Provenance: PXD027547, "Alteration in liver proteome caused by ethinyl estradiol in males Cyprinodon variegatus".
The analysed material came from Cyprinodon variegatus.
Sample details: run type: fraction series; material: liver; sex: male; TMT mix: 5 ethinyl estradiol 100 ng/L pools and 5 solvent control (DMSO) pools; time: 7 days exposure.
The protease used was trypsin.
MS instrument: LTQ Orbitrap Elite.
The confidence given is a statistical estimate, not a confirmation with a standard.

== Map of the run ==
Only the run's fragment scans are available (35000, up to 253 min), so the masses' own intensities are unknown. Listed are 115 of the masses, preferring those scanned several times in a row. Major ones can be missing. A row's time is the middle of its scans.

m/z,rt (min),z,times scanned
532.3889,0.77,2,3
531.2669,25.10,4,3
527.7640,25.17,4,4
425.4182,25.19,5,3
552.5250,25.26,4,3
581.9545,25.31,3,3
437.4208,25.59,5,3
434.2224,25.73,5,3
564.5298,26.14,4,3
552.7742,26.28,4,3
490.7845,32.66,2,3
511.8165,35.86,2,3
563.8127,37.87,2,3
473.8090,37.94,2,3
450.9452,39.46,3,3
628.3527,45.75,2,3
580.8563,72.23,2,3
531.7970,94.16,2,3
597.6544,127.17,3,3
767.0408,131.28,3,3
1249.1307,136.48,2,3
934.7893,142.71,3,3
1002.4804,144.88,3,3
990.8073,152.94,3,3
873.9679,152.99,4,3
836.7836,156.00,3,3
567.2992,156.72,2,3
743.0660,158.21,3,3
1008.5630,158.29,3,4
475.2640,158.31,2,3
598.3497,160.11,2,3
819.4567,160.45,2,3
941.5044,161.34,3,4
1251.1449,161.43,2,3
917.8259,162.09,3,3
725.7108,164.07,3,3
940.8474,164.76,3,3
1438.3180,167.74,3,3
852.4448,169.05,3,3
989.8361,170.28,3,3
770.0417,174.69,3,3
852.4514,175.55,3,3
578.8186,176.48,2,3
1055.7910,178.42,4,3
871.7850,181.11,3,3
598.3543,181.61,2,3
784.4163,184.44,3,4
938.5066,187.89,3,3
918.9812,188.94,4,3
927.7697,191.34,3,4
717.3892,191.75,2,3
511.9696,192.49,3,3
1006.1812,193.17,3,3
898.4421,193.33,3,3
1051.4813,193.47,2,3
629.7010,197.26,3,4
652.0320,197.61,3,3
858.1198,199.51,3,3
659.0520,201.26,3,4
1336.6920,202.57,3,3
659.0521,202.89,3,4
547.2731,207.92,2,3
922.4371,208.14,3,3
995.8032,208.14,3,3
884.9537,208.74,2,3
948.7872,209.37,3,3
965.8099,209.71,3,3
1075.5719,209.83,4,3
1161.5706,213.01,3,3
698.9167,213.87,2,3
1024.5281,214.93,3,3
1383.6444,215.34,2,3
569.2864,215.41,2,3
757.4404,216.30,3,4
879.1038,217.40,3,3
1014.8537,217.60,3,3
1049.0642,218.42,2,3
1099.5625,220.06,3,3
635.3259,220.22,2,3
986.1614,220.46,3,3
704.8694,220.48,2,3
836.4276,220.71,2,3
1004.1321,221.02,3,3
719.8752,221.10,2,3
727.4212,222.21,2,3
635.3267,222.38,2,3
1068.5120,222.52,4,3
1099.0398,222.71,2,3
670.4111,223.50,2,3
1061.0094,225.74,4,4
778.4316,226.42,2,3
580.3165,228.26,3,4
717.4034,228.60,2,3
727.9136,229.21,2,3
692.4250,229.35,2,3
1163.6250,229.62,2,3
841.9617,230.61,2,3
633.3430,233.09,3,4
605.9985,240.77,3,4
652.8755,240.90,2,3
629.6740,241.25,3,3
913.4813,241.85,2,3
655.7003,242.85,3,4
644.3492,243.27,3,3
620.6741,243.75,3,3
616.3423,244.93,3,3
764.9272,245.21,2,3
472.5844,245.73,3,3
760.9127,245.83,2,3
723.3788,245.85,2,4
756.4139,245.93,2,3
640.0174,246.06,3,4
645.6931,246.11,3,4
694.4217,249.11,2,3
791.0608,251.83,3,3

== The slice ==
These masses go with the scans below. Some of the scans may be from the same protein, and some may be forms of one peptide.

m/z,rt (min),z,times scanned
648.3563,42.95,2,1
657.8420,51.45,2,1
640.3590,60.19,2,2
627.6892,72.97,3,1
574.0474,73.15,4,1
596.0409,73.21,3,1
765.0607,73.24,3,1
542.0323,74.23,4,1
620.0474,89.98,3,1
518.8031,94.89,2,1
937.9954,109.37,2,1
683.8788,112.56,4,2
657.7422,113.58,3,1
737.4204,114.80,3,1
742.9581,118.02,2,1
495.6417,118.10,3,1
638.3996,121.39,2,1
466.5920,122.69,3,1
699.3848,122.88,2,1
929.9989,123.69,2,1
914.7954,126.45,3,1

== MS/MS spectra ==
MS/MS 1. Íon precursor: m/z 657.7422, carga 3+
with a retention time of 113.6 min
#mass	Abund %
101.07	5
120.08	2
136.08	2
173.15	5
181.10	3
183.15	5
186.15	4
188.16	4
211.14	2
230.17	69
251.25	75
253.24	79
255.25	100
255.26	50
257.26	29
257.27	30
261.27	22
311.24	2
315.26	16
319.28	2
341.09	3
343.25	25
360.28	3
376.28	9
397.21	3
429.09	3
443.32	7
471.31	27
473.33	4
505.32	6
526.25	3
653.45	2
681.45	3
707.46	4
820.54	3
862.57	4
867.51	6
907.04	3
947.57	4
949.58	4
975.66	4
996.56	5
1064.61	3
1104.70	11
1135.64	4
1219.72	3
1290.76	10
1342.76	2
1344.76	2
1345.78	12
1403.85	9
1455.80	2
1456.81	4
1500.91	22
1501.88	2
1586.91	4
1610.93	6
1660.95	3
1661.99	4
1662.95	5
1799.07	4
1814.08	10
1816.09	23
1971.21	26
Assignments:
376.28	y1+ +K[TMT6plex]
505.32	y2+ +E
862.57	y3+ +K[TMT6plex]
975.66	y4+ +I
1104.70	y5+ +E
1219.72	y6+ +D
1290.76	y7+ +A
1403.85	y8+ +L
1500.91	y9+ +P
343.25	b1+ +[TMT6plex]-L
471.31	b2+ +Q
681.45	b4+ +PL
867.51	b6+ +AD
996.56	b7+ +E
1610.93	y10-H2O+
315.26	a1+
443.32	a2+
653.45	a4+
1971.21	p+
397.21	int(PLAD)
526.25	int(PLADE)
101.07	immonium Q
230.17	whole tag
Shortlist:
#1 [TMT6plex]-LQPLADEIK[TMT6plex]EK[TMT6plex] | 99%
Protein: Apolipoprotein A-Ib (A0A3Q2D4Y7)

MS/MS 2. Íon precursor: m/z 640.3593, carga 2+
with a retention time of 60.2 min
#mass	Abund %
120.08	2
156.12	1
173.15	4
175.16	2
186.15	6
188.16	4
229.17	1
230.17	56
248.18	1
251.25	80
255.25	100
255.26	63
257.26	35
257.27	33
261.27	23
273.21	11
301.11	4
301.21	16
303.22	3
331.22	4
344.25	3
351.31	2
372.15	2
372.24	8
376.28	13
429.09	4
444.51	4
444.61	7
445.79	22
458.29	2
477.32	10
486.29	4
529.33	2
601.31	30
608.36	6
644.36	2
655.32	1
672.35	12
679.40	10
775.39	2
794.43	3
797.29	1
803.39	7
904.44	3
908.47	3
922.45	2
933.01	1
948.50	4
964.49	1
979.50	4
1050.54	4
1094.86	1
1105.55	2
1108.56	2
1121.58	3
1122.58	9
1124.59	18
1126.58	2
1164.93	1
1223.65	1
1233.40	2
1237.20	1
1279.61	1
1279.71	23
Assignments:
376.28	y1+ +K[TMT6plex]
477.32	y2+ +T
608.36	y3+ +M
679.40	y4+ +A
794.43	y5+ +D
908.47	y6+ +N
979.50	y7+ +A
301.21	b1+ +[TMT6plex]-A
372.24	b2+ +A
486.29	b3+ +N
601.31	b4+ +D
672.35	b5+ +A
803.39	b6+ +M
904.44	b7+ +T
655.32	b5-NH3+
273.21	a1+
344.25	a2+
458.29	a3+
644.36	a5+
775.39	a6+
1279.71	p+
301.11	int(AND)
372.15	int(ANDA)
230.17	whole tag
Shortlist:
#1 [TMT6plex]-AANDAMTK[TMT6plex] | 99%
Protein: Peroxisomal 2,4-dienoyl-CoA reductase [(3E)-enoyl-CoA-producing] (A0A3Q2DM43)

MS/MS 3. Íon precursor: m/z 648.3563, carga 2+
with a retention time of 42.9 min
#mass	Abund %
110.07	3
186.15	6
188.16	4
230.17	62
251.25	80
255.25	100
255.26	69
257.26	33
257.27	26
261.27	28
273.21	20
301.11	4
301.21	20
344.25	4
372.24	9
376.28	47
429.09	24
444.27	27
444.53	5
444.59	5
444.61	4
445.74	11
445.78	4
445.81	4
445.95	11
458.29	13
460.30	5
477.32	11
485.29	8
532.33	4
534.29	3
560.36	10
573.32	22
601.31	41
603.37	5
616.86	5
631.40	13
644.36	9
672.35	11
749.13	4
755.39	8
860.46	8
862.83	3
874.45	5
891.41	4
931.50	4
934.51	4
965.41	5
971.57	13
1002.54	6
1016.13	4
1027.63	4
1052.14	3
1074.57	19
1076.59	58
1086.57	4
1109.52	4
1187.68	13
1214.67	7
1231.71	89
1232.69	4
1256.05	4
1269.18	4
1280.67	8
Compared with scan 2, the neutral mass is about 15.99 Da heavier. Shared peaks include scan 2's b1+, b2+, b4+, b5+, y1+ and y2+.
Assignments:
376.28	y1+ +K[TMT6plex]
477.32	y2+ +T
301.21	b1+ +[TMT6plex]-A
372.24	b2+ +A
601.31	b4+ +ND
672.35	b5+ +A
460.30	y2-NH3+
560.36	y3-CH4SO+
631.40	y4-CH4SO+
860.46	y6-CH4SO+
931.50	y7-CH4SO+
755.39	b6-CH4SO+
273.21	a1+
344.25	a2+
458.29	a3+
573.32	a4+
644.36	a5+
230.17	whole tag
Shortlist:
#1 [TMT6plex]-AANDAM[Oxidation]TK[TMT6plex] | 99%
Protein: Peroxisomal 2,4-dienoyl-CoA reductase [(3E)-enoyl-CoA-producing] (A0A3Q2DM43)

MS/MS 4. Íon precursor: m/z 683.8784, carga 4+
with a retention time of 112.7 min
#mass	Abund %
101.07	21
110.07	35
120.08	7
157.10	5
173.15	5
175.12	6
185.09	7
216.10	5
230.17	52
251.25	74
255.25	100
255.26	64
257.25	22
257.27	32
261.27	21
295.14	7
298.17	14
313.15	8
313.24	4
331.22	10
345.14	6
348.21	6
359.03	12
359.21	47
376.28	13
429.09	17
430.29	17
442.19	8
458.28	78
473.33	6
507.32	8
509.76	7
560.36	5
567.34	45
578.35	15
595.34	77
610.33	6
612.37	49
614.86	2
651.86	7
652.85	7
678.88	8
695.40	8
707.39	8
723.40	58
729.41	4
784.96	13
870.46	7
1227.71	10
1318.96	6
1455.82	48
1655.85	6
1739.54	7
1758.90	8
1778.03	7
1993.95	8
Assignments:
376.28	y1+ +K[TMT6plex]
507.32	y2+ +M
578.35	y3+ +A
707.39	y4+ +E
870.46	y5+ +Y
1227.71	y6+ +K[TMT6plex]
678.88	y7++ +E
1455.82	y8+ +V
784.96	y9++ +L
359.21	b1+ +[TMT6plex]-E
458.28	b2+ +V
595.34	b3+ +H
298.17	b3++
723.40	b4+ +Q
509.76	b7-NH3++
331.22	a1+
430.29	a2+
567.34	a3+
695.40	a4+
157.10	int(PS-CO)
185.09	int(PS)
216.10	int(SQ)
295.14	int(QPS-H2O)
313.15	int(QPS)
345.14	int(SQE)
442.19	int(PSQE)
101.07	immonium Q
110.07	immonium H
230.17	whole tag
Shortlist:
#1 [TMT6plex]-EVHQPSQELVEK[TMT6plex]YEAMK[TMT6plex] | 99%
Protein: Apolipoprotein A-II (A0A3Q2DAA4)

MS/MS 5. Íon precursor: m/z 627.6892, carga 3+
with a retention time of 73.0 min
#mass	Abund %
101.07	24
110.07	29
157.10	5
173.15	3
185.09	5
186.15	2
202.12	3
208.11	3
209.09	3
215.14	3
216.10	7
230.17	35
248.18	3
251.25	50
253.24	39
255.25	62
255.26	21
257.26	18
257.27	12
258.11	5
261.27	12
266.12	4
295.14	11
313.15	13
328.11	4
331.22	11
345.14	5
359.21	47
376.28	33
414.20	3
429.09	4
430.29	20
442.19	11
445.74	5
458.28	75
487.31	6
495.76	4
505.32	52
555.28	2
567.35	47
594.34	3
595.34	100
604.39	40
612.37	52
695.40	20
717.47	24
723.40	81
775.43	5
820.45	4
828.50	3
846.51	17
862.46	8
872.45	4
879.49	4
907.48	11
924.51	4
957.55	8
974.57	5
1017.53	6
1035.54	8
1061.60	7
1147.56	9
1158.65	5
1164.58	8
Against scan 4, this peptide measures about 851.44 Da lighter. The peaks in common include scan 4's b1+, b2+, b3+, b4+ and y1+. Moved by the same mass: that scan's y8+ to 604.39 (y3+ here).
Assignments:
376.28	y1+ +K[TMT6plex]
505.32	y2+ +E
604.39	y3+ +V
717.47	y4+ +L
846.51	y5+ +E
974.57	y6+ +Q
1061.60	y7+ +S
1158.65	y8+ +P
359.21	b1+ +[TMT6plex]-E
458.28	b2+ +V
595.34	b3+ +H
723.40	b4+ +Q
820.45	b5+ +P
907.48	b6+ +S
1035.54	b7+ +Q
1164.58	b8+ +E
487.31	y2-H2O+
828.50	y5-H2O+
957.55	y6-NH3+
1017.53	b7-H2O+
1147.56	b8-NH3+
331.22	a1+
430.29	a2+
567.35	a3+
695.40	a4+
879.49	a6+
157.10	int(PS-CO)
185.09	int(PS)
216.10	int(SQ)
258.11	int(QE)
266.12	int(HQ)
295.14	int(QPS-H2O)
313.15	int(QPS)
345.14	int(SQE)
442.19	int(PSQE)
555.28	int(PSQEL)
101.07	immonium Q
110.07	immonium H
230.17	whole tag
Shortlist:
#1 [TMT6plex]-EVHQPSQELVEK[TMT6plex] | 99%
Protein: Apolipoprotein A-II (A0A3Q2DAA4)

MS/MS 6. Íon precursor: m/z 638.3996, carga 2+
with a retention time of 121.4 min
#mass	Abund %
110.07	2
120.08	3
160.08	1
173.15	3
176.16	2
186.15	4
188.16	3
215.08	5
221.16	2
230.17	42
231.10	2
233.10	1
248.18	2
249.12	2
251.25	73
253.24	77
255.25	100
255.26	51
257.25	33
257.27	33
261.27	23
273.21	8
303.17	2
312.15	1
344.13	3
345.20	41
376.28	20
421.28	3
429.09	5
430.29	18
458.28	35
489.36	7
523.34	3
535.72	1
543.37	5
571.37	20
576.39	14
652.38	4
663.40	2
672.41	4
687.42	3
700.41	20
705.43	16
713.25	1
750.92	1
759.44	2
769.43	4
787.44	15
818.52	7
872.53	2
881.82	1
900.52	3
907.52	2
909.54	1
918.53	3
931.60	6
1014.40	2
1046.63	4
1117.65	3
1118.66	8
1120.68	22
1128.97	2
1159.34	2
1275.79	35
Assignments:
376.28	y1+ +K[TMT6plex]
489.36	y2+ +L
576.39	y3+ +S
705.43	y4+ +E
818.52	y5+ +I
931.60	y6+ +L
345.20	b1+ +[TMT6plex]-D
458.28	b2+ +L
571.37	b3+ +I
700.41	b4+ +E
787.44	b5+ +S
900.52	b6+ +L
687.42	y4-H2O+
769.43	b5-H2O+
430.29	a2+
543.37	a3+
672.41	a4+
759.44	a5+
872.53	a6+
1275.79	p+
230.17	whole tag
Shortlist:
#1 [TMT6plex]-DLIESLK[TMT6plex] | 90%
Protein: Apolipoprotein A-II (A0A3Q2DAA4)

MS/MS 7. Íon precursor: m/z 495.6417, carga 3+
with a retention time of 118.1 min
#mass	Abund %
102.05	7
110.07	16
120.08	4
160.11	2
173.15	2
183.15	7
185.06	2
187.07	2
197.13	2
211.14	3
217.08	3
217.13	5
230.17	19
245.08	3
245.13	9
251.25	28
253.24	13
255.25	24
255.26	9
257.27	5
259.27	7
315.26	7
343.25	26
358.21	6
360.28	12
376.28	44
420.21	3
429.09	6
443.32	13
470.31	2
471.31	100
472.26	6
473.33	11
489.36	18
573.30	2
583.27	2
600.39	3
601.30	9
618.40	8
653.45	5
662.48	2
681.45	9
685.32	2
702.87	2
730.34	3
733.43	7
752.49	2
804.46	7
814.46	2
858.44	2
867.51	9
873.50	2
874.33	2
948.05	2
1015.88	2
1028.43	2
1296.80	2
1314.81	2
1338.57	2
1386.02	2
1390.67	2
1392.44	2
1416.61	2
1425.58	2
Against scan 1, the neutral mass is about 486.30 Da lighter. Shared peaks include that scan's b1+, b2+, b4+, b6+ and y1+. Shifted by that mass: that scan's y4+ to 489.36 (y2+ here), y5+ to 618.40 (y3+ here), y6+ to 733.43 (y4+ here), y7+ to 804.46 (y5+ here).
Assignments:
376.28	y1+ +K[TMT6plex]
489.36	y2+ +I
618.40	y3+ +E
733.43	y4+ +D
804.46	y5+ +A
343.25	b1+ +[TMT6plex]-L
471.31	b2+ +Q
681.45	b4+ +PL
752.49	b5+ +A
867.51	b6+ +D
600.39	y3-H2O+
358.21	y4-H2O++
315.26	a1+
443.32	a2+
653.45	a4+
183.15	int(PL-CO)
187.07	int(AD)
211.14	int(PL)
217.08	int(DE-CO)
245.08	int(DE)
102.05	immonium E
230.17	whole tag
Shortlist:
#1 [TMT6plex]-LQPLADEIK[TMT6plex] | 99%
Protein: Apolipoprotein A-Ib (A0A3Q2D4Y7)

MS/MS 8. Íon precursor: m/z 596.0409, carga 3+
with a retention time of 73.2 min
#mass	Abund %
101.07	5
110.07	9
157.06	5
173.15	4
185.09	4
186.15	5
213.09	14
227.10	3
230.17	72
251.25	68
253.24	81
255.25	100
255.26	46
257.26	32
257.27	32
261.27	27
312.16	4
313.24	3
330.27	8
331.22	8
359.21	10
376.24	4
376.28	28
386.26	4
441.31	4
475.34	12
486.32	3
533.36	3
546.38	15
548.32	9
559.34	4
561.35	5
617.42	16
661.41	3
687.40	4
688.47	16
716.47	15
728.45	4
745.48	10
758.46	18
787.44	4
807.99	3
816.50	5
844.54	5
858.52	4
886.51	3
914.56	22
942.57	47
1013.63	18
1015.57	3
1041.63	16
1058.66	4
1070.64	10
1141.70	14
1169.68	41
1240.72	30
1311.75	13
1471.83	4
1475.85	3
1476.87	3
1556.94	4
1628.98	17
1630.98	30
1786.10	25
Assignments:
376.28	y1+ +K[TMT6plex]
475.34	y2+ +V
546.38	y3+ +A
617.42	y4+ +A
745.48	y5+ +Q
844.54	y6+ +V
1070.64	y8+ +PE
359.21	b1+ +[TMT6plex]-E
716.47	b2+ +K[TMT6plex]
942.57	b4+ +PE
1041.63	b5+ +V
1169.68	b6+ +Q
1240.72	b7+ +A
728.45	y5-NH3+
331.22	a1+
688.47	a2+
1141.70	a6+
1786.10	p+
101.07	immonium Q
230.17	whole tag
Shortlist:
#1 [TMT6plex]-EK[TMT6plex]PEVQAAVK[TMT6plex] | 99%
Protein: Apolipoprotein A-II (A0A3Q2DAA4)

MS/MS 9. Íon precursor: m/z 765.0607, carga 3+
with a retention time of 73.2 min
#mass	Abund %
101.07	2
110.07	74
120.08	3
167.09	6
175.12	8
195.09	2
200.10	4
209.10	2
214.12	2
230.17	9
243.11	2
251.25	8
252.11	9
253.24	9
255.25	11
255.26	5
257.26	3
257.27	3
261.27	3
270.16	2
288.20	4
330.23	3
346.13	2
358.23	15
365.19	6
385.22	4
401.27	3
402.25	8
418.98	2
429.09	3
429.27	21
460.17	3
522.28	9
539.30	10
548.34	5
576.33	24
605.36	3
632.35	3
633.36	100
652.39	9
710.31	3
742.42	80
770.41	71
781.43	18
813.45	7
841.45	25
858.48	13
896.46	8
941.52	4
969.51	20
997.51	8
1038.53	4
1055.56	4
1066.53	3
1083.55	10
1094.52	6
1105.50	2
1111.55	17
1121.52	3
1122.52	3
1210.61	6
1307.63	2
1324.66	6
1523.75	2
Assignments:
175.12	y1+ +R
288.20	y2+ +L
402.25	y3+ +N
539.30	y4+ +H
270.16	y4++
652.39	y5+ +I
781.43	y6+ +E
896.46	y7+ +D
997.51	y8+ +T
1111.55	y9+ +N
1210.61	y10+ +V
1324.66	y11+ +N
1523.75	y13+ +AQ
358.23	b1+ +[TMT6plex]-Q
429.27	b2+ +A
576.33	b3+ +F
633.36	b4+ +G
770.41	b5+ +H
841.45	b6+ +A
969.51	b7+ +Q
1083.55	b8+ +N
385.22	y3-NH3+
522.28	y4-NH3+
1094.52	y9-NH3+
1307.63	y11-NH3+
1066.53	b8-NH3+
330.23	a1+
401.27	a2+
548.34	a3+
605.36	a4+
742.42	a5+
813.45	a6+
941.52	a7+
1055.56	a8+
167.09	int(GH-CO)
195.09	int(GH)
200.10	int(AQ)
209.10	int(HA)
214.12	int(NV)
243.11	int(QN)
252.11	int(HN)
346.13	int(TDE)
365.19	int(IHN)
460.17	int(NTDE)
101.07	immonium Q
110.07	immonium H
120.08	immonium F
230.17	whole tag
Shortlist:
#1 [TMT6plex]-QAFGHAQNVNTDEIHNLR | 99%
Protein: Apolipoprotein A-Ib (A0A3Q2D4Y7)

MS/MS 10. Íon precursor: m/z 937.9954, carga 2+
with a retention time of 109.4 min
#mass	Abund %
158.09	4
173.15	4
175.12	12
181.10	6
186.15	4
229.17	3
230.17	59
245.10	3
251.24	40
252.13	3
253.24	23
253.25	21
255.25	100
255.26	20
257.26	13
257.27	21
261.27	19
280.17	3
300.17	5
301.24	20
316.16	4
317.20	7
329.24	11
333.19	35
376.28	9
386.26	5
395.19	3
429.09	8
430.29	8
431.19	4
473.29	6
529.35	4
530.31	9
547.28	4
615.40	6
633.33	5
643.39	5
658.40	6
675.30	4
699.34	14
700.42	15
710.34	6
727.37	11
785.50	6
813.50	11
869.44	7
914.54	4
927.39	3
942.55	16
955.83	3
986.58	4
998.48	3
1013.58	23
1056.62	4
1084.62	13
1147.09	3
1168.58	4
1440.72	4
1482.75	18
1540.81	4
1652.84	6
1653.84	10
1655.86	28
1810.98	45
Assignments:
175.12	y1+ +R
333.19	y3+ +SA
547.28	y5+ +VD
329.24	b1+ +[TMT6plex]-V
386.26	b2+ +G
473.29	b3+ +S
530.31	b4+ +G
643.39	b5+ +L
700.42	b6+ +G
813.50	b7+ +L
942.55	b8+ +E
1013.58	b9+ +A
1084.62	b10+ +A
158.09	y1-NH3+
316.16	y3-NH3+
431.19	y4-NH3+
727.37	y7-CH4SO+
869.44	y9-CH4SO+
998.48	y10-CH4SO+
1482.75	y16-CH4SO+
301.24	a1+
615.40	a5+
785.50	a7+
914.54	a8+
1056.62	a10+
230.17	whole tag
Shortlist:
#1 [TMT6plex]-VGSGLGLEAAPM[Oxidation]VDSAR | 99%
Protein: Apolipoprotein A-II (A0A3Q2DAA4)

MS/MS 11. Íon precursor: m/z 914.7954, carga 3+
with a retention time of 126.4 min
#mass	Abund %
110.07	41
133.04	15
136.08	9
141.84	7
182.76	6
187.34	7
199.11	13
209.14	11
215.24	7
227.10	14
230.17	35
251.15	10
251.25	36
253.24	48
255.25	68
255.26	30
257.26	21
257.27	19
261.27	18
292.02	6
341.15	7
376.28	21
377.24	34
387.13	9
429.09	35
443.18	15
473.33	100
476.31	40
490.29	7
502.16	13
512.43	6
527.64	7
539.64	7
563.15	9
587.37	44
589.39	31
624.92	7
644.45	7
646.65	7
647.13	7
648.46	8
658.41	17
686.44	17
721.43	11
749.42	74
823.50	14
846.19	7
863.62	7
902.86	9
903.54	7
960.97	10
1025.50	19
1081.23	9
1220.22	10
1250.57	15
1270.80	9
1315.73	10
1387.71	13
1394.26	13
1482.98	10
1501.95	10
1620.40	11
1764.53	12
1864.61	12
Assignments:
376.28	y1+ +K[TMT6plex]
473.33	y2+ +P
587.37	y3+ +N
686.44	y4+ +V
823.50	y5+ +H
377.24	b1+ +[TMT6plex]-F
476.31	b2+ +V
589.39	b3+ +L
749.42	b4+ +C[Carbamidomethyl]
1250.57	b8+
721.43	a4+
341.15	int(NPE)
387.13	int(C[Carbamidomethyl]PE)
443.18	int(PETD)
502.16	int(PEC[Carbamidomethyl]D)
110.07	immonium H
133.04	immonium C(cam)
230.17	whole tag
Shortlist:
#1 [TMT6plex]-FVLC[Carbamidomethyl]PEC[Carbamidomethyl]DNPETDLHVNPK[TMT6plex] | 99%
Protein: Eukaryotic translation initiation factor 5 (A0A3Q2DBN1)

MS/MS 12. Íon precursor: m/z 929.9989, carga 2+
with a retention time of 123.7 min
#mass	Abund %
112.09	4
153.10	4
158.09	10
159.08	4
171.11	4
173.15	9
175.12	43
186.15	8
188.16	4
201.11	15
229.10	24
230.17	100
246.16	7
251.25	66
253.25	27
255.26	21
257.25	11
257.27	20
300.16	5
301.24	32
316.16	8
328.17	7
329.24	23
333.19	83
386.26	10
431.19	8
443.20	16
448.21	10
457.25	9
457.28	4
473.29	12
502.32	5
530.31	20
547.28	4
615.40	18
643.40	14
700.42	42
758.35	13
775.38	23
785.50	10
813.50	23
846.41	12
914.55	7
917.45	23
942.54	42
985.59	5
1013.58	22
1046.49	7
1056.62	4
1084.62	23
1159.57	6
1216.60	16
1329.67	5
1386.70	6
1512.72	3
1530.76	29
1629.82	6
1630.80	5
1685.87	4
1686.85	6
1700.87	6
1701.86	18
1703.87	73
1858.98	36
Relative to scan 10, this peptide measures about 15.99 Da lighter. Recurring here: that scan's b6+, b7+, b8+, b9+, b10+, y1+, y3+ and y5+.
Assignments:
175.12	y1+ +R
246.16	y2+ +A
333.19	y3+ +S
448.21	y4+ +D
547.28	y5+ +V
775.38	y7+ +PM
846.41	y8+ +A
917.45	y9+ +A
1046.49	y10+ +E
1159.57	y11+ +L
1216.60	y12+ +G
1329.67	y13+ +L
1386.70	y14+ +G
1530.76	y16+ +GS
329.24	b1+ +[TMT6plex]-V
386.26	b2+ +G
473.29	b3+ +S
530.31	b4+ +G
643.40	b5+ +L
700.42	b6+ +G
813.50	b7+ +L
942.54	b8+ +E
1013.58	b9+ +A
1084.62	b10+ +A
158.09	y1-NH3+
316.16	y3-NH3+
431.19	y4-NH3+
758.35	y7-NH3+
301.24	a1+
502.32	a4+
615.40	a5+
785.50	a7+
914.55	a8+
985.59	a9+
1056.62	a10+
1858.98	p+
159.08	int(SA)
171.11	int(GL)
201.11	int(PM-CO)
229.10	int(PM)
300.16	int(GLE)
328.17	int(PMV)
443.20	int(PMVD)
112.09	immonium R-NH3
230.17	whole tag
Shortlist:
#1 [TMT6plex]-VGSGLGLEAAPMVDSAR | 99%
Protein: Apolipoprotein A-II (A0A3Q2DAA4)

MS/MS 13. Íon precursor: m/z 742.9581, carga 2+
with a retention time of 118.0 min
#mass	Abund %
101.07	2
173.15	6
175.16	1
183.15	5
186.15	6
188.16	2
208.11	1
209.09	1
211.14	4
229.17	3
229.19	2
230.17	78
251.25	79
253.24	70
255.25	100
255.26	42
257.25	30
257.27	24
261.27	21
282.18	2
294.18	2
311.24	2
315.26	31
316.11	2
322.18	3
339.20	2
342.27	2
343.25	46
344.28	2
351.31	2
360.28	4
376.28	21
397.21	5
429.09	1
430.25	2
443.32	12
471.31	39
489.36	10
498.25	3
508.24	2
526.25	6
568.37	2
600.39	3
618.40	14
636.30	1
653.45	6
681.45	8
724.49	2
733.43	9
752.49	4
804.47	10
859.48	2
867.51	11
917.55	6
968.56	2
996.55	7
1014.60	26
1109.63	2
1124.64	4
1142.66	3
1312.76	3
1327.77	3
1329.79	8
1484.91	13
The same neutral mass as scan 7, at another charge and at about the same time. The peaks in common include scan 7's b4+, b5+, b6+, y1+, y2+, y3+, y4+ and y5+.
Assignments:
376.28	y1+ +K[TMT6plex]
489.36	y2+ +I
618.40	y3+ +E
733.43	y4+ +D
804.47	y5+ +A
917.55	y6+ +L
1014.60	y7+ +P
1142.66	y8+ +Q
343.25	b1+ +[TMT6plex]-L
471.31	b2+ +Q
568.37	b3+ +P
681.45	b4+ +L
752.49	b5+ +A
867.51	b6+ +D
996.55	b7+ +E
1109.63	b8+ +I
600.39	y3-H2O+
1124.64	y8-H2O+
315.26	a1+
443.32	a2+
653.45	a4+
724.49	a5+
968.56	a7+
1484.91	p+
282.18	int(PLA)
316.11	int(ADE)
339.20	int(QPL)
397.21	int(PLAD)
526.25	int(PLADE)
101.07	immonium Q
230.17	whole tag
Shortlist:
#1 [TMT6plex]-LQPLADEIK[TMT6plex] | 99%
Protein: Apolipoprotein A-Ib (A0A3Q2D4Y7)

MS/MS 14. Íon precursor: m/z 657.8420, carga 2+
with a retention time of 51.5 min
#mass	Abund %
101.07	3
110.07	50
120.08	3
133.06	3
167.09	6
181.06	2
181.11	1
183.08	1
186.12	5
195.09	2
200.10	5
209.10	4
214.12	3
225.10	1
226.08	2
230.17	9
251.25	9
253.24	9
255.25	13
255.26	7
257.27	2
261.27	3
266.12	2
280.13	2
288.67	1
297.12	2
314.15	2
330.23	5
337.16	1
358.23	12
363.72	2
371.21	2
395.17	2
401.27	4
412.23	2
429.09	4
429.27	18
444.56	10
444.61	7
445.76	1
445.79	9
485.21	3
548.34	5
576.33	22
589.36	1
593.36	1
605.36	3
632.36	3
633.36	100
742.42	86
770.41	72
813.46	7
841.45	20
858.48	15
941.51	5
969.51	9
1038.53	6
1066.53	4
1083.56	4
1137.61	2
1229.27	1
Compared with scan 9, the neutral mass is about 978.49 Da lighter. Shared peaks include that scan's b1+, b2+, b3+, b4+, b5+, b6+, b7+ and b8+.
Assignments:
133.06	y1+ +N
358.23	b1+ +[TMT6plex]-Q
429.27	b2+ +A
576.33	b3+ +F
633.36	b4+ +G
770.41	b5+ +H
841.45	b6+ +A
969.51	b7+ +Q
1083.56	b8+ +N
214.12	y2-H2O+
412.23	b6-H2O++
1066.53	b8-NH3+
330.23	a1+
401.27	a2+
548.34	a3+
605.36	a4+
742.42	a5+
813.46	a6+
941.51	a7+
167.09	int(GH-CO)
181.11	int(HA-CO)
195.09	int(GH)
200.10	int(AQ)
209.10	int(HA)
266.12	int(GHA)
314.15	int(AQN)
337.16	int(HAQ)
101.07	immonium Q
110.07	immonium H
120.08	immonium F
230.17	whole tag
Shortlist:
#1 [TMT6plex]-QAFGHAQNVN | 99%
Protein: Apolipoprotein A-Ib (A0A3Q2D4Y7)

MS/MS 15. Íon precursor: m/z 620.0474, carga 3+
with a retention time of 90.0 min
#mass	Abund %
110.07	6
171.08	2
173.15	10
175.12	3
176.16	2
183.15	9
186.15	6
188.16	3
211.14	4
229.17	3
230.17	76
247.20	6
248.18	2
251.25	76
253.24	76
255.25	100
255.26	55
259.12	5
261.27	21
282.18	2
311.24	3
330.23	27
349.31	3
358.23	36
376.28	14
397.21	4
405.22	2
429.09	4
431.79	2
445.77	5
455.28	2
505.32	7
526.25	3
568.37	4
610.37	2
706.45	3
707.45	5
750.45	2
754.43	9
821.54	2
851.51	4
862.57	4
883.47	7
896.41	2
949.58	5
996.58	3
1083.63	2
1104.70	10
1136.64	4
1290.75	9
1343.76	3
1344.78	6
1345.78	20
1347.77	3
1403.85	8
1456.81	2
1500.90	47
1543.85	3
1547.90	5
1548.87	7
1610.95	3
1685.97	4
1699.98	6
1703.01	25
Relative to scan 1, this peptide measures about 113.08 Da lighter. The peaks in common include scan 1's y1+, y2+, y3+, y5+, y8+ and y9+. Moved by the same mass: that scan's b2+ to 358.23 (b1+ here), b4+ to 568.37 (b3+ here), b6+ to 754.43 (b5+ here), b7+ to 883.47 (b6+ here).
Assignments:
376.28	y1+ +K[TMT6plex]
505.32	y2+ +E
862.57	y3+ +K[TMT6plex]
431.79	y3++
1104.70	y5+ +EI
610.37	y6++ +D
1403.85	y8+ +LA
1500.90	y9+ +P
358.23	b1+ +[TMT6plex]-Q
455.28	b2+ +P
568.37	b3+ +L
754.43	b5+ +AD
883.47	b6+ +E
330.23	a1+
282.18	int(PLA)
397.21	int(PLAD)
526.25	int(PLADE)
230.17	whole tag
Shortlist:
#1 [TMT6plex]-QPLADEIK[TMT6plex]EK[TMT6plex] | 99%
Protein: Apolipoprotein A-Ib (A0A3Q2D4Y7)

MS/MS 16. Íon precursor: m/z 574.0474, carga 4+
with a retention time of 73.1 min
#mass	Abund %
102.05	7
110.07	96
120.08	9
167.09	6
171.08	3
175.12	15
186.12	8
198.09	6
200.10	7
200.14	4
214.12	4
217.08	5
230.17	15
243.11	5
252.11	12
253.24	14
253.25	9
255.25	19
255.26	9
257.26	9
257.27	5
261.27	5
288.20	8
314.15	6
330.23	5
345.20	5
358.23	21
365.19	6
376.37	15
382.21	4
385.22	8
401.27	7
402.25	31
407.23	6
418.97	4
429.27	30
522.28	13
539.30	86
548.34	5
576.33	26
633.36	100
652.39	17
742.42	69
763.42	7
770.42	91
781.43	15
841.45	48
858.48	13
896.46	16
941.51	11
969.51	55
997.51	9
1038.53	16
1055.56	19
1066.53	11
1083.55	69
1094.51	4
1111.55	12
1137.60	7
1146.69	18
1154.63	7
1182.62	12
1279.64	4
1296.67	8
The same neutral mass as scan 9, in a different charge state and at about the same time. Shared peaks include scan 9's y2+, y3+, y4+, y5+, y6+, y7+, y8+ and y9+.
Assignments:
175.12	y1+ +R
288.20	y2+ +L
402.25	y3+ +N
539.30	y4+ +H
652.39	y5+ +I
781.43	y6+ +E
896.46	y7+ +D
997.51	y8+ +T
1111.55	y9+ +N
358.23	b1+ +[TMT6plex]-Q
429.27	b2+ +A
576.33	b3+ +F
633.36	b4+ +G
770.42	b5+ +H
841.45	b6+ +A
969.51	b7+ +Q
1083.55	b8+ +N
1182.62	b9+ +V
1296.67	b10+ +N
385.22	y3-NH3+
522.28	y4-NH3+
763.42	y6-H2O+
382.21	y6-H2O++
1094.51	y9-NH3+
1066.53	b8-NH3+
1279.64	b10-NH3+
330.23	a1+
401.27	a2+
548.34	a3+
742.42	a5+
941.51	a7+
1055.56	a8+
1154.63	a9+
186.12	int(NV-CO)
200.10	int(AQ)
214.12	int(NV)
217.08	int(TD)
243.11	int(QN)
252.11	int(HN)
314.15	int(AQN)
365.19	int(IHN)
102.05	immonium E
110.07	immonium H
120.08	immonium F
230.17	whole tag
Shortlist:
#1 [TMT6plex]-QAFGHAQNVNTDEIHNLR | 99%
Protein: Apolipoprotein A-Ib (A0A3Q2D4Y7)

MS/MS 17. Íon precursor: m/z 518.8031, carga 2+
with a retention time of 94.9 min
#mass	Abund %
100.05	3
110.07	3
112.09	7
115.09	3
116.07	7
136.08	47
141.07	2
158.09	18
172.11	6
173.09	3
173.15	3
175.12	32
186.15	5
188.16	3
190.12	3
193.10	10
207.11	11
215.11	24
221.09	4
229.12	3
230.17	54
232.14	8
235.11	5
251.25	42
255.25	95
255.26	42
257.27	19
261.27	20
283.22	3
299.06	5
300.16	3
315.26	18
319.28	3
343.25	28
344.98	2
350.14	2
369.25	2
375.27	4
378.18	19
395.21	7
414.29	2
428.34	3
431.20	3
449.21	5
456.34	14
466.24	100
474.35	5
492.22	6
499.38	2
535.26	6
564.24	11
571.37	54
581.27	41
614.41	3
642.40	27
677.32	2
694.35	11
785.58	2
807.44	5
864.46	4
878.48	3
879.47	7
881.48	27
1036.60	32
Assignments:
175.12	y1+ +R
232.14	y2+ +G
395.21	y3+ +Y
466.24	y4+ +A
581.27	y5+ +N[Deamidated]
694.35	y6+ +L
343.25	b1+ +[TMT6plex]-L
456.34	b2+ +L
571.37	b3+ +N[Deamidated]
642.40	b4+ +A
158.09	y1-NH3+
215.11	y2-NH3+
378.18	y3-NH3+
449.21	y4-NH3+
564.24	y5-NH3+
677.32	y6-NH3+
315.26	a1+
428.34	a2+
614.41	a4+
1036.60	p+
193.10	int(YG-CO)
207.11	int(AY-CO)
221.09	int(YG)
229.12	int(LN[Deamidated])
235.11	int(AY)
300.16	int(LN[Deamidated]A)
350.14	int(N[Deamidated]AY)
112.09	immonium R-NH3
136.08	immonium Y
230.17	whole tag
Shortlist:
#1 [TMT6plex]-LLN[Deamidated]AYGR | 99%
Protein: Apolipoprotein A-II (A0A3Q2DAA4)

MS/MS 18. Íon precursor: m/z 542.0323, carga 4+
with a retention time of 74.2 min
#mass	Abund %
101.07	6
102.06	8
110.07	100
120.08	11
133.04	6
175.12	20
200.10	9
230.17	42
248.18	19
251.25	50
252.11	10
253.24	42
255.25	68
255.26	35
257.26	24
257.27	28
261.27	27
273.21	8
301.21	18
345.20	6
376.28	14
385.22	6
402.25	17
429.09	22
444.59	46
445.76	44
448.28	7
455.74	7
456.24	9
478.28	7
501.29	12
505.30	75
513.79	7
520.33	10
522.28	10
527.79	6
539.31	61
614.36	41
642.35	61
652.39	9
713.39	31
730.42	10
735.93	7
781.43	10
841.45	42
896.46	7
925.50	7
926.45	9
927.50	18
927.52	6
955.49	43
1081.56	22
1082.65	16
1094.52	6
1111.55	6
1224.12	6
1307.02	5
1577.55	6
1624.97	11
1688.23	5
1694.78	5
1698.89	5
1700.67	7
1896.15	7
Compared with scan 9, the neutral mass is about 128.06 Da lighter. Recurring here: scan 9's y1+, y3+, y4+, y5+, y6+, y7+ and y9+. Moved by the same mass: scan 9's b2+ to 301.21 (b1+ here), b3+ to 448.28 (b2+ here), b4+ to 505.30 (b3+ here), b5+ to 642.35 (b4+ here), b6+ to 713.39 (b5+ here).
Assignments:
175.12	y1+ +R
402.25	y3+ +NL
539.31	y4+ +H
652.39	y5+ +I
781.43	y6+ +E
896.46	y7+ +D
1111.55	y9+ +NT
301.21	b1+ +[TMT6plex]-A
448.28	b2+ +F
505.30	b3+ +G
642.35	b4+ +H
713.39	b5+ +A
841.45	b6+ +Q
955.49	b7+ +N
527.79	b8++ +V
385.22	y3-NH3+
522.28	y4-NH3+
1094.52	y9-NH3+
273.21	a1+
614.36	a4+
927.50	a7+
200.10	int(AQ)
252.11	int(HN)
101.07	immonium Q
102.06	immonium E
110.07	immonium H
120.08	immonium F
230.17	whole tag
Shortlist:
#1 [TMT6plex]-AFGHAQNVNTDEIHNLR | 99%
Protein: Apolipoprotein A-Ib (A0A3Q2D4Y7)

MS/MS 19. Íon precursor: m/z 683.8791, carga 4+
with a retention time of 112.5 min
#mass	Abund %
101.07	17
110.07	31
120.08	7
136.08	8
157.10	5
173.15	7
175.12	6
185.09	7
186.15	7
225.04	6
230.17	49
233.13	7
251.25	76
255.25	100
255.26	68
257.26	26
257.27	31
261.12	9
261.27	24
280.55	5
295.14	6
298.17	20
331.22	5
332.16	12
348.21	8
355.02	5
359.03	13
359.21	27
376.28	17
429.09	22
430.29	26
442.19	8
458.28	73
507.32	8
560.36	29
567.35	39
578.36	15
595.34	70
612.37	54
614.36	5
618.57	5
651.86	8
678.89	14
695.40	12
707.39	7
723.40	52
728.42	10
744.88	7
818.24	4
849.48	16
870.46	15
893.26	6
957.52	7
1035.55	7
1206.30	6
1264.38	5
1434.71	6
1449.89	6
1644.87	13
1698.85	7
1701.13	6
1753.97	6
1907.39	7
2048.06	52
The same precursor as scan 4 and at about the same time. Recurring here: scan 4's b3++, b4+, y1+, y2+, y3+, y4+, y5+ and y7++.
Assignments:
376.28	y1+ +K[TMT6plex]
507.32	y2+ +M
578.36	y3+ +A
707.39	y4+ +E
870.46	y5+ +Y
614.36	y6++ +K[TMT6plex]
678.89	y7++ +E
728.42	y8++ +V
849.48	y10++ +EL
359.21	b1+ +[TMT6plex]-E
458.28	b2+ +V
595.34	b3+ +H
298.17	b3++
723.40	b4+ +Q
1035.55	b7+ +PSQ
744.88	b11-NH3++
331.22	a1+
430.29	a2+
567.35	a3+
695.40	a4+
442.19	int(PSQE)
101.07	immonium Q
110.07	immonium H
136.08	immonium Y
230.17	whole tag
Shortlist:
#1 [TMT6plex]-EVHQPSQELVEK[TMT6plex]YEAMK[TMT6plex] | 99%
Protein: Apolipoprotein A-II (A0A3Q2DAA4)

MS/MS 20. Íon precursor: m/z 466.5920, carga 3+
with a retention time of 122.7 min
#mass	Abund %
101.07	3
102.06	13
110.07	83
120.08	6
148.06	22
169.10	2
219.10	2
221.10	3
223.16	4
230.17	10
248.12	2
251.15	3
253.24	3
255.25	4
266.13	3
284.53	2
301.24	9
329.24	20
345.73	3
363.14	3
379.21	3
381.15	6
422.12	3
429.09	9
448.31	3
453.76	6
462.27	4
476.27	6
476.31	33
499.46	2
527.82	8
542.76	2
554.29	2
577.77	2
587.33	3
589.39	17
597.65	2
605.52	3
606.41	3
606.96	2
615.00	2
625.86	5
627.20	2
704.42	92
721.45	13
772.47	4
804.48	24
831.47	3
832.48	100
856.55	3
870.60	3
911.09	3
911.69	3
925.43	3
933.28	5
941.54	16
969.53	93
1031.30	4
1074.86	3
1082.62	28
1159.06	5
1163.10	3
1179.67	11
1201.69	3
Assignments:
148.06	y1+ +E
219.10	y2+ +A
329.24	b1+ +[TMT6plex]-V
476.31	b2+ +F
589.39	b3+ +L
704.42	b4+ +D
832.48	b5+ +Q
969.53	b6+ +H
1082.62	b7+ +L
1179.67	b8+ +P
625.86	b9++ +A
476.27	b6-H2O++
301.24	a1+
448.31	a2+
804.48	a5+
941.54	a6+
169.10	int(PA)
223.16	int(HL-CO)
251.15	int(HL)
266.13	int(QH)
379.21	int(QHL)
381.15	int(DQH)
101.07	immonium Q
102.06	immonium E
110.07	immonium H
120.08	immonium F
230.17	whole tag
Shortlist:
#1 [TMT6plex]-VFLDQHLPAE | 99%
Protein: Apolipoprotein A-II (A0A3Q2DAA4)

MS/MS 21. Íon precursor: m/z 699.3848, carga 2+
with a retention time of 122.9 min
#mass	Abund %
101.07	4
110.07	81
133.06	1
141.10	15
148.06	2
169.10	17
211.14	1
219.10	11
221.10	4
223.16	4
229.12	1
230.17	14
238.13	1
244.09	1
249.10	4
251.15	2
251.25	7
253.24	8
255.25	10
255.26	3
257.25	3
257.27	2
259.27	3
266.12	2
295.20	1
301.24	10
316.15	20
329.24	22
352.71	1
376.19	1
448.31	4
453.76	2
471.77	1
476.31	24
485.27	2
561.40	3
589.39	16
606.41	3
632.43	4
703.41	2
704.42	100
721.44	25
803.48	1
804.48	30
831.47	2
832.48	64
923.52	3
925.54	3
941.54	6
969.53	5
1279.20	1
Same neutral mass as scan 20, at another charge and at about the same time. The peaks in common include that scan's b1+, b2+, b3+, b4+, b5+, b6+, y1+ and y2+.
Assignments:
148.06	y1+ +E
219.10	y2+ +A
316.15	y3+ +P
329.24	b1+ +[TMT6plex]-V
476.31	b2+ +F
589.39	b3+ +L
704.42	b4+ +D
832.48	b5+ +Q
969.53	b6+ +H
485.27	b6++
301.24	a1+
448.31	a2+
561.40	a3+
804.48	a5+
941.54	a6+
141.10	int(PA-CO)
169.10	int(PA)
211.14	int(LP)
223.16	int(HL-CO)
229.12	int(LD)
238.13	int(QH-CO)
244.09	int(DQ)
251.15	int(HL)
266.12	int(QH)
376.19	int(FLD)
101.07	immonium Q
110.07	immonium H
230.17	whole tag
Shortlist:
#1 [TMT6plex]-VFLDQHLPAE | 99%
Protein: Apolipoprotein A-II (A0A3Q2DAA4)

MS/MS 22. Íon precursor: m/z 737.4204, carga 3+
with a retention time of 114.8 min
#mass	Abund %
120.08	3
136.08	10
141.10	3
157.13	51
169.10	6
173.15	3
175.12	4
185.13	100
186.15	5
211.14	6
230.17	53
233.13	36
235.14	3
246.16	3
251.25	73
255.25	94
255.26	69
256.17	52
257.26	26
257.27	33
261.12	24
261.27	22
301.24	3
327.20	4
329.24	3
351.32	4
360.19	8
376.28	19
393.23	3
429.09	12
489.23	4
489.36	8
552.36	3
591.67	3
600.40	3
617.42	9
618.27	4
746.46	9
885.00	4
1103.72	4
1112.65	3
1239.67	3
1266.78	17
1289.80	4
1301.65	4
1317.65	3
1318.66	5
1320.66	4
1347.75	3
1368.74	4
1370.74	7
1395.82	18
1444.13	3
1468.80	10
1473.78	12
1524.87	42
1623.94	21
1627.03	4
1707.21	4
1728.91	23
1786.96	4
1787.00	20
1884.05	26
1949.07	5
Assignments:
376.28	y1+ +K[TMT6plex]
489.36	y2+ +L
617.42	y3+ +Q
746.46	y4+ +E
1103.72	y5+ +K[TMT6plex]
552.36	y5++
1266.78	y6+ +Y
1395.82	y7+ +E
1524.87	y8+ +E
1623.94	y9+ +V
1787.00	y10+ +Y
1884.05	y11+ +P
185.13	b2+ +AL
256.17	b3+ +A
327.20	b4+ +A
600.40	y3-NH3+
885.00	y10-H2O++
157.13	a2+
141.10	int(AP-CO)
169.10	int(AP)
233.13	int(PY-CO)
261.12	int(PY)
360.19	int(PYV)
489.23	int(PYVE)
618.27	int(PYVEE)
136.08	immonium Y
230.17	whole tag
Shortlist:
#1 ALAAPYVEEYK[TMT6plex]EQLK[TMT6plex] | 99%
Protein: Apolipoprotein A-Ib (A0A3Q2D4Y7)

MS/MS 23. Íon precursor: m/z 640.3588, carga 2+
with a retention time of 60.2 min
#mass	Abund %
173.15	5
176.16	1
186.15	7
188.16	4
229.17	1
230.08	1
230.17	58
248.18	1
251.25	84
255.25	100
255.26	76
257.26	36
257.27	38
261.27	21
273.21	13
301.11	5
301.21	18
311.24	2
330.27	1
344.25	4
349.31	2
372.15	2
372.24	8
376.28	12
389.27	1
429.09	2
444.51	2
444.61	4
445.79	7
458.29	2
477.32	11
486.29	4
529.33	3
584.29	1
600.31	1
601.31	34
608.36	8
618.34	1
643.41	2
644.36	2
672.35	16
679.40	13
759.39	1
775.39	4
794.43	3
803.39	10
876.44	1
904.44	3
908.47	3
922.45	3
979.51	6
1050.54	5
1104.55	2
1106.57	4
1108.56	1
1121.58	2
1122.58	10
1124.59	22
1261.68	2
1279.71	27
Same precursor as scan 2 and at about the same time. Shared peaks include scan 2's b7+, y1+, y2+, y3+, y4+, y5+, y6+ and y7+.
Assignments:
376.28	y1+ +K[TMT6plex]
477.32	y2+ +T
608.36	y3+ +M
679.40	y4+ +A
794.43	y5+ +D
908.47	y6+ +N
979.51	y7+ +A
301.21	b1+ +[TMT6plex]-A
372.24	b2+ +A
486.29	b3+ +N
601.31	b4+ +D
672.35	b5+ +A
803.39	b6+ +M
904.44	b7+ +T
584.29	b4-NH3+
273.21	a1+
344.25	a2+
458.29	a3+
644.36	a5+
775.39	a6+
876.44	a7+
1279.71	p+
301.11	int(AND)
372.15	int(ANDA)
230.17	whole tag
Shortlist:
#1 [TMT6plex]-AANDAMTK[TMT6plex] | 99%
Protein: Peroxisomal 2,4-dienoyl-CoA reductase [(3E)-enoyl-CoA-producing] (A0A3Q2DM43)

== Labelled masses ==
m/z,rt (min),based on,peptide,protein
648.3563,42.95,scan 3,[TMT6plex]-AANDAM[Oxidation]TK[TMT6plex],"Peroxisomal 2,4-dienoyl-CoA reductase [(3E)-enoyl-CoA-producing] (A0A3Q2DM43)"
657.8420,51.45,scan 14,[TMT6plex]-QAFGHAQNVN,Apolipoprotein A-Ib (A0A3Q2D4Y7)
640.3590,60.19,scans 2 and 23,[TMT6plex]-AANDAMTK[TMT6plex],"Peroxisomal 2,4-dienoyl-CoA reductase [(3E)-enoyl-CoA-producing] (A0A3Q2DM43)"
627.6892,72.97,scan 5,[TMT6plex]-EVHQPSQELVEK[TMT6plex],Apolipoprotein A-II (A0A3Q2DAA4)
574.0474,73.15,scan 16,[TMT6plex]-QAFGHAQNVNTDEIHNLR,Apolipoprotein A-Ib (A0A3Q2D4Y7)
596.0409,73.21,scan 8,[TMT6plex]-EK[TMT6plex]PEVQAAVK[TMT6plex],Apolipoprotein A-II (A0A3Q2DAA4)
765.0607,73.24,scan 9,[TMT6plex]-QAFGHAQNVNTDEIHNLR,Apolipoprotein A-Ib (A0A3Q2D4Y7)
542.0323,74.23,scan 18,[TMT6plex]-AFGHAQNVNTDEIHNLR,Apolipoprotein A-Ib (A0A3Q2D4Y7)
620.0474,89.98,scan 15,[TMT6plex]-QPLADEIK[TMT6plex]EK[TMT6plex],Apolipoprotein A-Ib (A0A3Q2D4Y7)
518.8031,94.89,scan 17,[TMT6plex]-LLN[Deamidated]AYGR,Apolipoprotein A-II (A0A3Q2DAA4)
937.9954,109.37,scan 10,[TMT6plex]-VGSGLGLEAAPM[Oxidation]VDSAR,Apolipoprotein A-II (A0A3Q2DAA4)
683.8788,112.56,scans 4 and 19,[TMT6plex]-EVHQPSQELVEK[TMT6plex]YEAMK[TMT6plex],Apolipoprotein A-II (A0A3Q2DAA4)
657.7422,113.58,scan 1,[TMT6plex]-LQPLADEIK[TMT6plex]EK[TMT6plex],Apolipoprotein A-Ib (A0A3Q2D4Y7)
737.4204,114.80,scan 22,ALAAPYVEEYK[TMT6plex]EQLK[TMT6plex],Apolipoprotein A-Ib (A0A3Q2D4Y7)
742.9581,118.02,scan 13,[TMT6plex]-LQPLADEIK[TMT6plex],Apolipoprotein A-Ib (A0A3Q2D4Y7)
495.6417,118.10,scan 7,[TMT6plex]-LQPLADEIK[TMT6plex],Apolipoprotein A-Ib (A0A3Q2D4Y7)
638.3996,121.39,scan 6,[TMT6plex]-DLIESLK[TMT6plex],Apolipoprotein A-II (A0A3Q2DAA4)
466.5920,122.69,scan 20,[TMT6plex]-VFLDQHLPAE,Apolipoprotein A-II (A0A3Q2DAA4)
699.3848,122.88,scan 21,[TMT6plex]-VFLDQHLPAE,Apolipoprotein A-II (A0A3Q2DAA4)
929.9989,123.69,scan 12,[TMT6plex]-VGSGLGLEAAPMVDSAR,Apolipoprotein A-II (A0A3Q2DAA4)
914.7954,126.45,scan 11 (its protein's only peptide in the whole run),[TMT6plex]-FVLC[Carbamidomethyl]PEC[Carbamidomethyl]DNPETDLHVNPK[TMT6plex],Eukaryotic translation initiation factor 5 (A0A3Q2DBN1) (rests on one peptide)

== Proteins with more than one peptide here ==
- Scans 1, 7, 9, 13, 14, 15, 16, 18 and 22: 7 peptides of Apolipoprotein A-Ib (A0A3Q2D4Y7). These scans cover residues 203-235 and 238-248 of its 263 residues.
- Scans 4, 5, 6, 8, 10, 12, 17, 19, 20 and 21: 7 peptides of Apolipoprotein A-II (A0A3Q2DAA4). These scans cover residues 61-77, 84-90, 106-139 and 167-176 of its 176 residues.